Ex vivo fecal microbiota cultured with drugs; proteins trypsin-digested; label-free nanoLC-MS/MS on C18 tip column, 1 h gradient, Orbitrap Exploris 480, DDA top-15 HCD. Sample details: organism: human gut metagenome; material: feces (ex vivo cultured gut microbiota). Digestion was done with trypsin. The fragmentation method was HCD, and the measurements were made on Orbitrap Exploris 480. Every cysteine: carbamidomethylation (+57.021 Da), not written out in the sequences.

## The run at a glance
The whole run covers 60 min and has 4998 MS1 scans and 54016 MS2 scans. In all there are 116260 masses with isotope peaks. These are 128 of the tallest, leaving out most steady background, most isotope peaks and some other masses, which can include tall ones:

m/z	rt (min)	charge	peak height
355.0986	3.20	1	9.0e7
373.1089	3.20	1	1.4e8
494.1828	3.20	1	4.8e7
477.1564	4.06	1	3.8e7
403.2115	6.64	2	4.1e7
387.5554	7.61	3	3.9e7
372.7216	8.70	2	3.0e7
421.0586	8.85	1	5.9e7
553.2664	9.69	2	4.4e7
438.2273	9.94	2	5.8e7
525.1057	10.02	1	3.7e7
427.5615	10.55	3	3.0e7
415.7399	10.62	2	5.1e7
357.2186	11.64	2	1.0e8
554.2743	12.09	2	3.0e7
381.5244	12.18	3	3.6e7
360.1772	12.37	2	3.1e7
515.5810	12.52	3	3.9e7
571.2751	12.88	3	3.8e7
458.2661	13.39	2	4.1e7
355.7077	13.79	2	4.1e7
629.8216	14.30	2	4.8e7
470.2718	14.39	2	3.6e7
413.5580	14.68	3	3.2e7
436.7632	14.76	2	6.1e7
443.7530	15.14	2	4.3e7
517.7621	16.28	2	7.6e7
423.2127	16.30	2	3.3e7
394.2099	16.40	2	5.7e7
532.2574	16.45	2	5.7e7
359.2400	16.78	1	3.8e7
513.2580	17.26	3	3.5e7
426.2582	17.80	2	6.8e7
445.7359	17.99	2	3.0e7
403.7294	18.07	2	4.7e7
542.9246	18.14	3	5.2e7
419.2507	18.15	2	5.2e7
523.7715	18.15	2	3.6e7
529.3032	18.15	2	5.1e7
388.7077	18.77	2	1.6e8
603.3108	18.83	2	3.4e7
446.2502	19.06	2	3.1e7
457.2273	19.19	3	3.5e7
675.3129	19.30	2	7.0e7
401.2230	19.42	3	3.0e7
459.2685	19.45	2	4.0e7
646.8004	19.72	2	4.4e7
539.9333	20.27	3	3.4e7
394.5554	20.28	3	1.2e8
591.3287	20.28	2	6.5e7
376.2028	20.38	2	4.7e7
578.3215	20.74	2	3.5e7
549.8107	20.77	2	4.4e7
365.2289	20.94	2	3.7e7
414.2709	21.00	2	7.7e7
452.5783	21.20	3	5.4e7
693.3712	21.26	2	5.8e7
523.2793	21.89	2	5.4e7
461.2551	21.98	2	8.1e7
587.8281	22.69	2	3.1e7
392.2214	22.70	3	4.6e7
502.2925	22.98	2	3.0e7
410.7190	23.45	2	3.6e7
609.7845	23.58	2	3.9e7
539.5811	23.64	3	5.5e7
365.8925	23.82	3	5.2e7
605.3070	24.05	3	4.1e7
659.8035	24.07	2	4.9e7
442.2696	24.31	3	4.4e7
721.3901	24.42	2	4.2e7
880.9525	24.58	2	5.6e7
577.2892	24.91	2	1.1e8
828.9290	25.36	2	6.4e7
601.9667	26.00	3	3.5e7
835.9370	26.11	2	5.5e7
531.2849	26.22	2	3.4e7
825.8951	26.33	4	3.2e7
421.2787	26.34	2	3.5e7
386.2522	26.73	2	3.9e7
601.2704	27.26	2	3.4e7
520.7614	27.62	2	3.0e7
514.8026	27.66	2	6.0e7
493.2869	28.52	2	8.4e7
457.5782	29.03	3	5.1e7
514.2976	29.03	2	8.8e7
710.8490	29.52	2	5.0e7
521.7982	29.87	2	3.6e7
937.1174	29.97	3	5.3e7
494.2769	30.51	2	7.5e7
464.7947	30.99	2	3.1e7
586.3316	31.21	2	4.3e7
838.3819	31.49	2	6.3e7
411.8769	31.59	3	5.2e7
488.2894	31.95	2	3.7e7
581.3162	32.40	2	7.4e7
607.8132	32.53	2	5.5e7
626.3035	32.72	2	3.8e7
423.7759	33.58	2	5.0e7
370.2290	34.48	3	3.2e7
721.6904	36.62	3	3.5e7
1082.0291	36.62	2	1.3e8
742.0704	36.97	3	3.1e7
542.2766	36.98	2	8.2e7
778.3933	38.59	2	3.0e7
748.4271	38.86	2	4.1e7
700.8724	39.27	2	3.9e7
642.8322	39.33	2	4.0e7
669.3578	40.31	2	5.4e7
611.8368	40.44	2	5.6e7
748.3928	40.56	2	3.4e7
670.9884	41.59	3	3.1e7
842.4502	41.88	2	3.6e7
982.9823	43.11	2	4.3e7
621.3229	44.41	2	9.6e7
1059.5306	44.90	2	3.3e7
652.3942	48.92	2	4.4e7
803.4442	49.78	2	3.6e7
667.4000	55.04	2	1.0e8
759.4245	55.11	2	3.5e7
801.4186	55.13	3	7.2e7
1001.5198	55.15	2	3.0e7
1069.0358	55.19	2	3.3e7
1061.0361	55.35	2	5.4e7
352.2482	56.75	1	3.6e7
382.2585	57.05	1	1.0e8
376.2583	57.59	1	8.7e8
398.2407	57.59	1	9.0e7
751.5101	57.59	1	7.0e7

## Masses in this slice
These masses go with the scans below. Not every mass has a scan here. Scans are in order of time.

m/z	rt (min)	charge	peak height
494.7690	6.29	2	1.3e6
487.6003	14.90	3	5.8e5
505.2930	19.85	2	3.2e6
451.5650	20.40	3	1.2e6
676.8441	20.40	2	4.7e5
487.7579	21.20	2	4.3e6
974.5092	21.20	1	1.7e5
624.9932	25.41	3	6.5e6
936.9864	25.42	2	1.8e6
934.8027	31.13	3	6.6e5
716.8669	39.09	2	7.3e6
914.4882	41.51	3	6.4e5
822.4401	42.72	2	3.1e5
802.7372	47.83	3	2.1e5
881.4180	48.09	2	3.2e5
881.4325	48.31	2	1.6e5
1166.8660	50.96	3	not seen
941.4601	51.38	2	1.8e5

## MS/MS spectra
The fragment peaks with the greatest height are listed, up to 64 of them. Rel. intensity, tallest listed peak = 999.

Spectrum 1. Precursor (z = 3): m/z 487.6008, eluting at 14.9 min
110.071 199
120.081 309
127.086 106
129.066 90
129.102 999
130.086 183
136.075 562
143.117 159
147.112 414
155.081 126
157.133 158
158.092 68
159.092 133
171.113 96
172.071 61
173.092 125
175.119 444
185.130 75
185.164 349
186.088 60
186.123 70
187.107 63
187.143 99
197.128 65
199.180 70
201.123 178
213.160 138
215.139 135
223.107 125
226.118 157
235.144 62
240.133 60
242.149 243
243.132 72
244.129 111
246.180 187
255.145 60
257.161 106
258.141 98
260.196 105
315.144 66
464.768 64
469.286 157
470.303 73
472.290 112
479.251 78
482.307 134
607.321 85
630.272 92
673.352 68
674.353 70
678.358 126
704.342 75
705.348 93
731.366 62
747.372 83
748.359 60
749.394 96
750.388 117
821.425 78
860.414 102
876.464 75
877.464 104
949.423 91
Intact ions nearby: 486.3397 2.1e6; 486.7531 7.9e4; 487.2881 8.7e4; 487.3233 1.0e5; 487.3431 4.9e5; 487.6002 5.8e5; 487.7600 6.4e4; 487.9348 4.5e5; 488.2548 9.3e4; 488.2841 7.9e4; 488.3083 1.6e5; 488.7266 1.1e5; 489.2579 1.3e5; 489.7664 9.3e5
Peptide candidates:
1) LVDKQQAAANFQK: 50%
2) IVDKQQAAANFQK: 50%
Leucine and isoleucine cannot be told apart here.
Ion assignments for the first candidate: 120.08 immonium F, 129.10 y1-18, 130.09 y1-17, 147.11 y1, 185.16 a2, 213.16 b2, 257.16 y2-18, 258.14 y2-17, 607.32 y5, 674.35 y12^2+, 678.36 y6, 749.39 y7

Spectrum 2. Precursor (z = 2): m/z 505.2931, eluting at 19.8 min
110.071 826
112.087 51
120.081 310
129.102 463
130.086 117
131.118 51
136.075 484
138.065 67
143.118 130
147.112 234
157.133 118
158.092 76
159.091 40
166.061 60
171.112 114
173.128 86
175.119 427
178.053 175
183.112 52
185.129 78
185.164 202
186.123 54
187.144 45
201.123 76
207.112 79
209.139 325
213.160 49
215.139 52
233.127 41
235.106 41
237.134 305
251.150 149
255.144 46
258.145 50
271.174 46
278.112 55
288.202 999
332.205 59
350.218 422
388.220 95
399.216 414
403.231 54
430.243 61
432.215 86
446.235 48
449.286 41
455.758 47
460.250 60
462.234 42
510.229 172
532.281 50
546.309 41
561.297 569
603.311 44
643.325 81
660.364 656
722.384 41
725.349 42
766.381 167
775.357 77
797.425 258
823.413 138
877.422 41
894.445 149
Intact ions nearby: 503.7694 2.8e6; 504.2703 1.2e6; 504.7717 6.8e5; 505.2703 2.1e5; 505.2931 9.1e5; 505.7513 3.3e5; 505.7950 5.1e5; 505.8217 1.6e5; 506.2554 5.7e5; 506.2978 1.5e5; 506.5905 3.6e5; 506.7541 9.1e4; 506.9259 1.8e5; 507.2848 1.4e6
Peptide candidates:
1) VLHVTGDLR: 99%
Ion assignments: 110.07 immonium H, 112.09 immonium R-17, 158.09 y1-17, 173.13 int(VT-28), 175.12 y1, 183.11 int(VT-18), 185.16 a2, 201.12 int(VT), 209.14 int(HV-28), 213.16 b2, 237.13 int(HV), 251.15 int(LH), 258.15 int(VTG), 271.17 y2-17, 288.20 y2, 332.21 b3-18, 350.22 b3, 399.22 y7^2+, 403.23 y3, 449.29 b4, 455.76 y8^2+, 460.25 y4, 561.30 y5, 660.36 y6, 722.38 b7, 797.43 y7

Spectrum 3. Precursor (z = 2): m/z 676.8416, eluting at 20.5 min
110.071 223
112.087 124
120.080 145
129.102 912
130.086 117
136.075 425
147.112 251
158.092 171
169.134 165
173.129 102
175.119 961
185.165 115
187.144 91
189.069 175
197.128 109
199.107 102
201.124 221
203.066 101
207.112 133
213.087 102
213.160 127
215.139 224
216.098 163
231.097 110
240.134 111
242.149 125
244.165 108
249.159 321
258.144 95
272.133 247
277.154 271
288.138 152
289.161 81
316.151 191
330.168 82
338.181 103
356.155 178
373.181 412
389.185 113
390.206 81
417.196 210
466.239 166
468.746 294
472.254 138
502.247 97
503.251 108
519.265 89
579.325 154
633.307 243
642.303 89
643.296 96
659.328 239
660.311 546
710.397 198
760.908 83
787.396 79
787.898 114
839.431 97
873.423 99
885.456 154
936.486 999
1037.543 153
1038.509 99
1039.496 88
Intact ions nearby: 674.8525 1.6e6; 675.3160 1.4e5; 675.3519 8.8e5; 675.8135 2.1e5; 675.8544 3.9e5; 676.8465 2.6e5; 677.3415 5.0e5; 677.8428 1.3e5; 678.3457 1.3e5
Peptide candidates:
1) SDITPEGEVIHR: 99%
Ion assignments: 110.07 immonium H, 112.09 immonium R-17, 158.09 y1-17, 175.12 y1, 203.07 b2, 316.15 b3, 330.17 int(DIT), 417.20 b4, 468.75 y8^2+, 519.27 y9^2+, 643.30 b6, 710.40 y6, 839.43 y7, 936.49 y8, 1037.54 y9

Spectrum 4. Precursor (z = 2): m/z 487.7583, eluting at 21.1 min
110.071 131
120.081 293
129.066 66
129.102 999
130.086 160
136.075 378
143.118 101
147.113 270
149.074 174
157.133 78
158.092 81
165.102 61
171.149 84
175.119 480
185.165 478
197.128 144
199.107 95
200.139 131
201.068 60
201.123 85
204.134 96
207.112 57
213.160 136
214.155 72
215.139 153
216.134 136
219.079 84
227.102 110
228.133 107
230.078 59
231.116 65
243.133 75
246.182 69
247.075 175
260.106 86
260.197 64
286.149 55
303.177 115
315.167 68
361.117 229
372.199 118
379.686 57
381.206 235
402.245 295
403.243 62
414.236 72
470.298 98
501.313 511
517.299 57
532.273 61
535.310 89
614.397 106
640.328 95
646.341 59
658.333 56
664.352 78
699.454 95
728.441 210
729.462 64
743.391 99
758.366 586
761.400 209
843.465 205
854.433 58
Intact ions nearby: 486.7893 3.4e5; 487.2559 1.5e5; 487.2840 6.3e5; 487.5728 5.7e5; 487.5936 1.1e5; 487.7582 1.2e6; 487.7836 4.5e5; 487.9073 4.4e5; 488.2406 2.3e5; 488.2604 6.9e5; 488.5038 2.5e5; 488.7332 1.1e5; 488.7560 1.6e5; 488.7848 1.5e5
Peptide candidates:
1) MDNIVVGAR: 99%
Ion assignments: 158.09 y1-17, 175.12 y1, 219.08 a2, 228.13 int(VGA), 247.08 b2, 286.15 y3-17, 303.18 y3, 361.12 b3, 402.25 y4, 501.31 y5, 614.40 y6, 728.44 y7, 843.47 y8

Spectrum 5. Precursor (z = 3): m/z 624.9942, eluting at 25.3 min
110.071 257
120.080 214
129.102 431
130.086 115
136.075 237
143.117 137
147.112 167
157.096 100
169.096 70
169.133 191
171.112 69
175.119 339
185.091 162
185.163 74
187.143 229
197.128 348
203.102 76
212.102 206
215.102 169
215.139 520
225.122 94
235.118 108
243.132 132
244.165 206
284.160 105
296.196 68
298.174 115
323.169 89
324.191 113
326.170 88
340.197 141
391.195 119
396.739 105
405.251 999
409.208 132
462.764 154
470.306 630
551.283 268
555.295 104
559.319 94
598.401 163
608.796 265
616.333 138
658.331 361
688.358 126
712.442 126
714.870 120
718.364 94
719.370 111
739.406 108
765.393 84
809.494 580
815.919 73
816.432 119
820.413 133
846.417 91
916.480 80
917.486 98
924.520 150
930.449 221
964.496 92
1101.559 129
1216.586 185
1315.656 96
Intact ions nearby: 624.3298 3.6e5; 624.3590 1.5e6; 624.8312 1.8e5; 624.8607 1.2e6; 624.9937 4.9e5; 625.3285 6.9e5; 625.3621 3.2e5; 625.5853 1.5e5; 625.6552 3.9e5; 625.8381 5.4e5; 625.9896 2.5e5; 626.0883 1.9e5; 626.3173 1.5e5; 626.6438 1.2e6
Peptide candidates:
1) ELTTIVDGGGNKEEIAAR: 99%
Ion assignments: 175.12 y1, 215.14 a2, 225.12 b2-18, 243.13 b2, 326.17 b3-18, 551.28 y11^2+, 559.32 y5, 608.80 y12^2+, 658.33 y13^2+, 688.36 y6, 714.87 y14^2+, 765.39 y15^2+, 815.92 y16^2+, 1101.56 y11, 1216.59 y12, 1315.66 y13

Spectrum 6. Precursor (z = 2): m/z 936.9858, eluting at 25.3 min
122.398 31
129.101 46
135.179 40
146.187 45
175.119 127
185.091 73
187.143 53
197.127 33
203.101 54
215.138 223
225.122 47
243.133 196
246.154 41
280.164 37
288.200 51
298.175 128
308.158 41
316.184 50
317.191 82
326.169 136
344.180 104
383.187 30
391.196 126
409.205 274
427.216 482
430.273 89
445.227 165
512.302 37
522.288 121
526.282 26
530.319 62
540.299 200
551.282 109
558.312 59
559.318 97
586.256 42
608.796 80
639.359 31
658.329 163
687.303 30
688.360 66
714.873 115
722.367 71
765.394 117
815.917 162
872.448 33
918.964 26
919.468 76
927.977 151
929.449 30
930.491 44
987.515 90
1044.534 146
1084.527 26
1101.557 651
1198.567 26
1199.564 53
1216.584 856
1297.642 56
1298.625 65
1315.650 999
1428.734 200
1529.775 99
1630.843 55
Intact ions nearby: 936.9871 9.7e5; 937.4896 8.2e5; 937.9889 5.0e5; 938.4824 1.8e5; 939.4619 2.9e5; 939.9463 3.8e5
The same neutral mass as scan 5, at another charge and at about the same time. Recurring here: that scan's y11^2+, y12, y12^2+, y13, y13^2+, y14^2+, y15^2+ and y16^2+.
Peptide candidates:
1) ELTTIVDGGGNKEEIAAR: 99%
Ion assignments: 175.12 y1, 185.09 int(TT-18), 203.10 int(TT), 215.14 a2, 225.12 b2-18, 243.13 b2, 246.15 y2, 316.18 a3, 317.19 y3, 326.17 b3-18, 344.18 b3, 427.22 b4-18, 430.27 y4, 445.23 b4, 540.30 b5-18, 551.28 y11^2+, 558.31 b5, 559.32 y5, 608.80 y12^2+, 658.33 y13^2+, 688.36 y6, 714.87 y14^2+, 765.39 y15^2+, 815.92 y16^2+, 927.98 p-18^2+, 930.49 y8, 987.52 y9, 1044.53 y10, 1084.53 y11-17, 1101.56 y11, 1198.57 y12-18, 1199.56 y12-17, 1216.58 y12, 1298.63 y13-17, 1315.65 y13, 1428.73 y14, 1529.78 y15

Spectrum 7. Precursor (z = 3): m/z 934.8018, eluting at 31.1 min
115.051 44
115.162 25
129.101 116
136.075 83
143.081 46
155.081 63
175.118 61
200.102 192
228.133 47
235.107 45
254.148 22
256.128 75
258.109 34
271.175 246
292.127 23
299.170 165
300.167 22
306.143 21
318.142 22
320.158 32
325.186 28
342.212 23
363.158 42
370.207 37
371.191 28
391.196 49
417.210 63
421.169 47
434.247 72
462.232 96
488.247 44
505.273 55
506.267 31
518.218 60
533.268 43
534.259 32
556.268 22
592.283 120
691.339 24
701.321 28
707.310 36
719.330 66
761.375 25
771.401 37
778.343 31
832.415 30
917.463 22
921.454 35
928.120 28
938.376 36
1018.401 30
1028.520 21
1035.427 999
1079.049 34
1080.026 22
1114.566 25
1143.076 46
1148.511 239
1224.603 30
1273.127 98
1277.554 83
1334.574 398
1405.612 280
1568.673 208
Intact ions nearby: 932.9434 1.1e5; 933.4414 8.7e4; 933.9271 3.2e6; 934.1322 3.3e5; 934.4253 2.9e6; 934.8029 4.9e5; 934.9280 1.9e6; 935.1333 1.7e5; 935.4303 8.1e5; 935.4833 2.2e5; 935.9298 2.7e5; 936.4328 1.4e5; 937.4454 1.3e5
Peptide candidates: unassigned
Part of the spectrum fits: AAGVYAGELPCADCSGIR/2 at m/z 933.92, with 143.08 b2, 175.12 y1, 200.10 b3, 299.17 b4, 462.23 b5, 533.27 b6, 707.31 y6, 832.42 b9, 938.38 y8, 1277.55 y11, 1334.57 y12, 1405.61 y13, 1568.67 y14

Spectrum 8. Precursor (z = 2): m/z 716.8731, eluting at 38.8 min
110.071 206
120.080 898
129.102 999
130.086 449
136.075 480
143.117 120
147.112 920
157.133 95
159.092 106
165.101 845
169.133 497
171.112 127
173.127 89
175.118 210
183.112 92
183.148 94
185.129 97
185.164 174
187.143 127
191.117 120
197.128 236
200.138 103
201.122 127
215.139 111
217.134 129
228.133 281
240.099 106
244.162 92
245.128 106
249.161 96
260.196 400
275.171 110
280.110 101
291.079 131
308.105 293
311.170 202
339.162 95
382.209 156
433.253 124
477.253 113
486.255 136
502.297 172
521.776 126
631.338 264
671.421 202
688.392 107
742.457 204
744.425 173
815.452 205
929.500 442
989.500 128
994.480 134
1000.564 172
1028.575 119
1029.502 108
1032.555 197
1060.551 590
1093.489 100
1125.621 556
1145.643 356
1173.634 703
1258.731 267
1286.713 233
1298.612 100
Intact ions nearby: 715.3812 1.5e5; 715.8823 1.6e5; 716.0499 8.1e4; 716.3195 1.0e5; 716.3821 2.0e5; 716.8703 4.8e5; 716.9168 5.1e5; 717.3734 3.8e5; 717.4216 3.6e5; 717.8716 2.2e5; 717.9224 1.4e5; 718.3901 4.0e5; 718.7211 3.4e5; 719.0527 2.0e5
Peptide candidates:
1) FCPVNAIEGGLGAK: 90%
Ion assignments: 120.08 immonium F, 129.10 y1-18, 130.09 y1-17, 147.11 y1, 200.14 y2-18, 201.12 y2-17, 228.13 int(GGL), 275.17 y3, 280.11 a2, 308.11 b2, 311.17 int(PVN), 382.21 int(PVNA), 502.30 y6, 631.34 y7, 744.43 y8, 815.45 y9, 929.50 y10, 1028.58 y11, 1125.62 y12

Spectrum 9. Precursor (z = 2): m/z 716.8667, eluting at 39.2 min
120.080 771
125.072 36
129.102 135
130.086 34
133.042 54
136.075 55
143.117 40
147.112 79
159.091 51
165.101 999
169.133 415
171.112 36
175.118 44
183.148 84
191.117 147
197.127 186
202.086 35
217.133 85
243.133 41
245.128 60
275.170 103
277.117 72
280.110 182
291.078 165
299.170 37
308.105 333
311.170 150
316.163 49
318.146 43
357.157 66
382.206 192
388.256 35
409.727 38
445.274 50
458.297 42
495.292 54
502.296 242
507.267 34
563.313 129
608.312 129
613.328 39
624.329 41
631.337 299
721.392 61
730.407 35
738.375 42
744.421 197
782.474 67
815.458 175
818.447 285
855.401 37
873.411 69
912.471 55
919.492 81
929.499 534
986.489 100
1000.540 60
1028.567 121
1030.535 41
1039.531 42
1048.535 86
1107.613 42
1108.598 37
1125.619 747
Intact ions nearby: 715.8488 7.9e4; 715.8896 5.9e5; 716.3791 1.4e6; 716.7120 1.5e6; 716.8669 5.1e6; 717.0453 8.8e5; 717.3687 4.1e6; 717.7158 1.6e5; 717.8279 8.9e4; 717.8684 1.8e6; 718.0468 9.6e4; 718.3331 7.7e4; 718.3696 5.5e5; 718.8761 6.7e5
The same precursor as scan 8 and at about the same time. The peaks in common include scan 8's y3, y6, y7, y8, y9, y10, y11 and y12.
Peptide candidates:
1) FCPVNAIEGGLGAK: 99%
Ion assignments: 120.08 immonium F, 129.10 y1-18, 130.09 y1-17, 133.04 immonium C(cam), 147.11 y1, 169.13 int(PV-28), 197.13 int(PV), 243.13 int(IE), 275.17 y3, 280.11 a2, 299.17 int(NAI), 308.11 b2, 311.17 int(PVN), 357.16 int(CPV), 382.21 int(PVNA), 388.26 y4, 445.27 y5, 495.29 int(PVNAI), 502.30 y6, 563.31 y12^2+, 613.33 y7-18, 624.33 int(PVNAIE), 631.34 y7, 744.42 y8, 815.46 y9, 912.47 y10-17, 929.50 y10, 1028.57 y11, 1107.61 y12-18, 1108.60 y12-17, 1125.62 y12
Further peaks fit a co-eluting peptide: GLM(+15.99)AKPDGSIIETPITANFR/3 at m/z 716.38, with 171.11 b2, 175.12 y1, 318.15 b3, 507.27 y4, 608.31 y5, 721.39 y6, 818.45 y7, 873.41 b9, 919.49 y8, 986.49 b10, 1048.54 y9

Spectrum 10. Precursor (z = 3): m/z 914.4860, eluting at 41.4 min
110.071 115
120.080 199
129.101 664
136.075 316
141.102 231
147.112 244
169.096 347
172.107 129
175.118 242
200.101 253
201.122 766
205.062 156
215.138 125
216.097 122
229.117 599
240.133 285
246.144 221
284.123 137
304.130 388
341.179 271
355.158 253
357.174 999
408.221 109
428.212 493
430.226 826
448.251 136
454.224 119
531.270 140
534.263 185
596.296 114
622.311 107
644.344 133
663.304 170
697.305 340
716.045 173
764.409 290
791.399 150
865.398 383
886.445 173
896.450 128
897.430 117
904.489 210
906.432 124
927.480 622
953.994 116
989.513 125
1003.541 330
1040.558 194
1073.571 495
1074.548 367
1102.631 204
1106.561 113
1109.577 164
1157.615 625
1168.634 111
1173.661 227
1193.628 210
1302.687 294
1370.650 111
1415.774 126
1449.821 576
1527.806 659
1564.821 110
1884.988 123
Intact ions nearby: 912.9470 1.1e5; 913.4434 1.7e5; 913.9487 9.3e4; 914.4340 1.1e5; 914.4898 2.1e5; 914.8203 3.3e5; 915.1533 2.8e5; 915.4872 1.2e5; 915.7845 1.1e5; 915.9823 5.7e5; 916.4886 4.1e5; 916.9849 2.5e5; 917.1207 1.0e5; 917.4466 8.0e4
Peptide candidates:
1) DLQAPAPAADVQDPALKLPADLTPADK: 99%
Ion assignments: 129.10 y1-18, 141.10 int(AP-28), 147.11 y1, 169.10 int(AP), 172.11 int(QA-28), 200.10 int(QA), 201.12 a2, 215.14 int(LT), 229.12 b2, 240.13 int(APA), 284.12 int(DPA), 355.16 int(PAAD), 357.17 b3, 408.22 int(PAPAA), 428.21 b4, 430.23 y4, 454.22 int(PAADV), 531.27 y5, 596.30 b6, 644.34 y6, 927.48 y9, 953.99 y18^2+, 989.51 y19^2+, 1040.56 y10, 1073.57 y21^2+, 1157.62 y23^2+, 1168.63 y11, 1449.82 y14, 1564.82 y15

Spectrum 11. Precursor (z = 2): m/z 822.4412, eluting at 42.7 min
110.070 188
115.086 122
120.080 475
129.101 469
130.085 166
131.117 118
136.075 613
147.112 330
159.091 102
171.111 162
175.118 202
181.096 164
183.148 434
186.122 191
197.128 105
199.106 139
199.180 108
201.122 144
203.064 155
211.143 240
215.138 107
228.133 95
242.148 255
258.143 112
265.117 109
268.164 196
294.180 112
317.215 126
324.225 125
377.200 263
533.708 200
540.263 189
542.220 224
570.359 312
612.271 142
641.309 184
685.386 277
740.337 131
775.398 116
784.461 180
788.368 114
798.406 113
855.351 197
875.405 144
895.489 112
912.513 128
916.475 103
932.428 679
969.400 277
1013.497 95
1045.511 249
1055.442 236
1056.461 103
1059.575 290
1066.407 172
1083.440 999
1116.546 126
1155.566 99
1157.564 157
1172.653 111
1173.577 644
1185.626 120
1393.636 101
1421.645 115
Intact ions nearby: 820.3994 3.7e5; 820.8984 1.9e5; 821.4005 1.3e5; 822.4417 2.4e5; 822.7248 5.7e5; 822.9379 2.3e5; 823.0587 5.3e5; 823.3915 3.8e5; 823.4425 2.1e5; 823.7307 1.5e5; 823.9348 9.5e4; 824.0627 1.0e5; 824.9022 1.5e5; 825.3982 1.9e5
Peptide candidates:
1) SDAPTLFQVN(+0.98)GPVGLK: 99%
Ion assignments: 120.08 immonium F, 129.10 y1-18, 130.09 y1-17, 147.11 y1, 203.06 b2, 317.22 y3, 570.36 y6, 685.39 y7, 784.46 y8, 895.49 y9-17, 912.51 y9, 1059.58 y10, 1172.65 y11

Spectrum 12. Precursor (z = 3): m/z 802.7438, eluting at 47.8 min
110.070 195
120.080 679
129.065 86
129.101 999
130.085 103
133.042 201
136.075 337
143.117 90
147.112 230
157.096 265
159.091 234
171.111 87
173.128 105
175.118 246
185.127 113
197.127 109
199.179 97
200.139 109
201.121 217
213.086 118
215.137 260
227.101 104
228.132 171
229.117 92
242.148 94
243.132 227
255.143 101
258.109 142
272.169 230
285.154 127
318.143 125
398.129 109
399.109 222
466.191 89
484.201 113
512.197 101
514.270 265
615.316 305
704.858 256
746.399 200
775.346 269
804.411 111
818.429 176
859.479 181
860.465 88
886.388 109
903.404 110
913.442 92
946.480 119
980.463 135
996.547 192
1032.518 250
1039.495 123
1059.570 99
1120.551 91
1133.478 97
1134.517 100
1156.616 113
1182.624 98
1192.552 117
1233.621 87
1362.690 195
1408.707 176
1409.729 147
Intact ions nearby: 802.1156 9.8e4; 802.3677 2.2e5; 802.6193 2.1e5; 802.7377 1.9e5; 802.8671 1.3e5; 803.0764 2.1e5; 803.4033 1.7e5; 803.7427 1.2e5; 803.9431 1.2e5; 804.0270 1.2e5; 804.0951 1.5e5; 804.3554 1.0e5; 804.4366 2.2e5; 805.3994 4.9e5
Peptide candidates:
1) QGDDIEILNPEWHIATLGEGAK: 90%
Ion assignments: 110.07 immonium H, 129.10 y1-18, 130.09 y1-17, 147.11 y1, 159.09 immonium W, 200.14 y2-18, 201.12 y2-17, 258.11 int(EGA), 398.13 b4-18, 399.11 b4-17, 512.20 b5-17, 704.86 y13^2+, 746.40 y8, 818.43 y15^2+, 859.48 y9, 980.46 b9-18, 996.55 y10, 1182.62 y11, 1408.71 y13

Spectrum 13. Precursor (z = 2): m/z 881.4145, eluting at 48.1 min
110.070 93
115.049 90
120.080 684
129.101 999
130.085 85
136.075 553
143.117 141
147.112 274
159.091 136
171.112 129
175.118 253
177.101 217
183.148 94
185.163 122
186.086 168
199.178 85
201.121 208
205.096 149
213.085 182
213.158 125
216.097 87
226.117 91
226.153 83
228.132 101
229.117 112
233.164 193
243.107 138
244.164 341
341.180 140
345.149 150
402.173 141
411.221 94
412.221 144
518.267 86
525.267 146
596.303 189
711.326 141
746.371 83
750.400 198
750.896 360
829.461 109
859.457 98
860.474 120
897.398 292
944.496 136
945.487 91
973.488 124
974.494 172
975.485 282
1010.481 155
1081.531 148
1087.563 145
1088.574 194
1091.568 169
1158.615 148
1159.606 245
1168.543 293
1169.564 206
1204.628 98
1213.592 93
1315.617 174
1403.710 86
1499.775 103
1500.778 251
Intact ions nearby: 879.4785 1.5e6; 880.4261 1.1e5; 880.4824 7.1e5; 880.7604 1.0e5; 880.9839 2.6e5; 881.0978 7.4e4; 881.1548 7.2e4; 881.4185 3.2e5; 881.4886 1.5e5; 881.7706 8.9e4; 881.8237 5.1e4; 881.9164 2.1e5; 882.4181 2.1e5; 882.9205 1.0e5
Peptide candidates:
1) GFGGQFSAIWDANYTK: 99%
Ion assignments: 120.08 immonium F, 129.10 y1-18, 130.09 y1-17, 136.08 immonium Y, 147.11 y1, 159.09 immonium W, 177.10 a2, 205.10 b2, 243.11 int(GGQ), 411.22 y3, 525.27 y4, 596.30 y5, 711.33 y6, 897.40 y7, 1010.48 y8, 1081.53 y9, 1168.54 y10, 1315.62 y11

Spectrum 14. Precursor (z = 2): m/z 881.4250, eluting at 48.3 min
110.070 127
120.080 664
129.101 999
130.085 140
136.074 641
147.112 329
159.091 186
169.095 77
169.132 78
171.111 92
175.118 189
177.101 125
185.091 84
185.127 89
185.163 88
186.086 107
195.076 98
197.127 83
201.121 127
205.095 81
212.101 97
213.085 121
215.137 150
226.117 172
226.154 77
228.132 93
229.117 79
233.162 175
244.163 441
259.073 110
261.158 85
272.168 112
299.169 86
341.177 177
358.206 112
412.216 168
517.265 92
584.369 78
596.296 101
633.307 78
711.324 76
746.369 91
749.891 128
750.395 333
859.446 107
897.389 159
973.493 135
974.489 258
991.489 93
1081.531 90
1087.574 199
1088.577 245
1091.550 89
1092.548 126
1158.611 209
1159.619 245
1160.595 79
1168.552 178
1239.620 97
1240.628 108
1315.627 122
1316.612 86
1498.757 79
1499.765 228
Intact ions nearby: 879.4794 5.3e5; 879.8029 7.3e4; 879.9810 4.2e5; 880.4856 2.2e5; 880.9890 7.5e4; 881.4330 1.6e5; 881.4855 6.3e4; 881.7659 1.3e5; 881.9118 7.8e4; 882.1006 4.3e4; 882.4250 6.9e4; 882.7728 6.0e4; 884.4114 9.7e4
The same precursor as scan 13 and at about the same time. Shared peaks include scan 13's b2, y1, y5, y6, y9, y10 and y11.
Peptide candidates:
1) GFGGQFSAIWDANYTK: 90%
Ion assignments: 120.08 immonium F, 129.10 y1-18, 130.09 y1-17, 136.07 immonium Y, 147.11 y1, 159.09 immonium W, 177.10 a2, 205.10 b2, 596.30 y5, 711.32 y6, 1081.53 y9, 1168.55 y10, 1315.63 y11

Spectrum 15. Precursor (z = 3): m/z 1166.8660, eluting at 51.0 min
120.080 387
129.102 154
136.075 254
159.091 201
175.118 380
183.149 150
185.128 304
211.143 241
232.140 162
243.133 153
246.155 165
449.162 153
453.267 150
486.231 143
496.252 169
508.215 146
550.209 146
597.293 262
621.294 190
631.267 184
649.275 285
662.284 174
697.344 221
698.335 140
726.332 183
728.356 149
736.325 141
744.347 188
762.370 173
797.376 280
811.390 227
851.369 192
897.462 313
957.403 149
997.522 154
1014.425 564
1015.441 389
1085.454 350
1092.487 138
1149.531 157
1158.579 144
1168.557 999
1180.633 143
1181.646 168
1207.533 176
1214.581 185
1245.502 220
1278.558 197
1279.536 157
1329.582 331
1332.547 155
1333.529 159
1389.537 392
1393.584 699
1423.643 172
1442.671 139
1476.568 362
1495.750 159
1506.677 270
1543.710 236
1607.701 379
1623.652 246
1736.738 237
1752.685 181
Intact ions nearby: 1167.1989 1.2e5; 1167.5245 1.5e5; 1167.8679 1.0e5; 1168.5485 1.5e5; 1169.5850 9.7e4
Peptide candidates:
1) FADDTVIGSQFNQPLLEFSGSCAGCAETSYAR: 90%
Ion assignments: 120.08 immonium F, 136.08 immonium Y, 175.12 y1, 183.15 int(PL-28), 211.14 int(PL), 243.13 int(LE), 246.16 y2, 449.16 b4, 453.27 int(PLLE), 496.25 y4, 550.21 b5, 597.29 y5, 631.27 b6-18, 649.28 b6, 726.33 y6, 744.35 b7-18, 762.37 b7, 797.38 y7, 957.40 y8, 1014.43 y9, 1085.45 y10, 1245.50 y11, 1278.56 b12-17, 1332.55 y12, 1389.54 y13, 1423.64 b13, 1476.57 y14, 1623.65 y15, 1752.69 y16

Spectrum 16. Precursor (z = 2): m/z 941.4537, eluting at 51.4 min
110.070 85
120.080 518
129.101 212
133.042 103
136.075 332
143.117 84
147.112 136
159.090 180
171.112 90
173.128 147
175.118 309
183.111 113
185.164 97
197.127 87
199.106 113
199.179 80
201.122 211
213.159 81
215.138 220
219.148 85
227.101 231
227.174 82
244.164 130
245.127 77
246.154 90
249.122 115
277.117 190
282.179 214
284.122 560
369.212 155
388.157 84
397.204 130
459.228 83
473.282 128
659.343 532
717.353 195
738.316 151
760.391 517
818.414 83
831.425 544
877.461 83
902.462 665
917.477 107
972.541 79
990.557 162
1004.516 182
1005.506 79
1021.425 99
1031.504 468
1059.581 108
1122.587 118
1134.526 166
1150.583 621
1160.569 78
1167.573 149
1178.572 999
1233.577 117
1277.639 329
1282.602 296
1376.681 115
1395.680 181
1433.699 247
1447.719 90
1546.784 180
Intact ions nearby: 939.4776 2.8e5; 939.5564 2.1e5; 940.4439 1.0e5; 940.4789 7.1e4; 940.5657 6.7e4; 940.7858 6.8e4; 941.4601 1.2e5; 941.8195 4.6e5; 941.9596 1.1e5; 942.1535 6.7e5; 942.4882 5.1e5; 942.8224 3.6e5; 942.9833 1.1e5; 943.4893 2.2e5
Peptide candidates:
1) VSGGWIDYSVLEQCLR: 90%
Ion assignments: 133.04 immonium C(cam), 136.08 immonium Y, 159.09 immonium W, 175.12 y1, 818.41 y6, 917.48 y7, 1004.52 y8, 1167.57 y9, 1282.60 y10, 1395.68 y11

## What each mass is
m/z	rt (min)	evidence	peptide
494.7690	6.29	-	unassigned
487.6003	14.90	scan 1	LVDKQQAAANFQK (I or L uncertain)
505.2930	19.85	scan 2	VLHVTGDLR
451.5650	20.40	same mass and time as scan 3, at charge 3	SDITPEGEVIHR
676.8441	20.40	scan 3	SDITPEGEVIHR
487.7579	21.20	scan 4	MDNIVVGAR
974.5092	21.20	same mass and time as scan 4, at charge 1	MDNIVVGAR
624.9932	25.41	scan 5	ELTTIVDGGGNKEEIAAR
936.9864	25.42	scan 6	ELTTIVDGGGNKEEIAAR
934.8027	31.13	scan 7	unassigned
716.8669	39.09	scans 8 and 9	FCPVNAIEGGLGAK
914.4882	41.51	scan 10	DLQAPAPAADVQDPALKLPADLTPADK
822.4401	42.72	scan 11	SDAPTLFQVN(+0.98)GPVGLK
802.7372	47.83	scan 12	QGDDIEILNPEWHIATLGEGAK
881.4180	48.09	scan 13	GFGGQFSAIWDANYTK
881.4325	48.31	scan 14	GFGGQFSAIWDANYTK
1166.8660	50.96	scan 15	FADDTVIGSQFNQPLLEFSGSCAGCAETSYAR
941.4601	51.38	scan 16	VSGGWIDYSVLEQCLR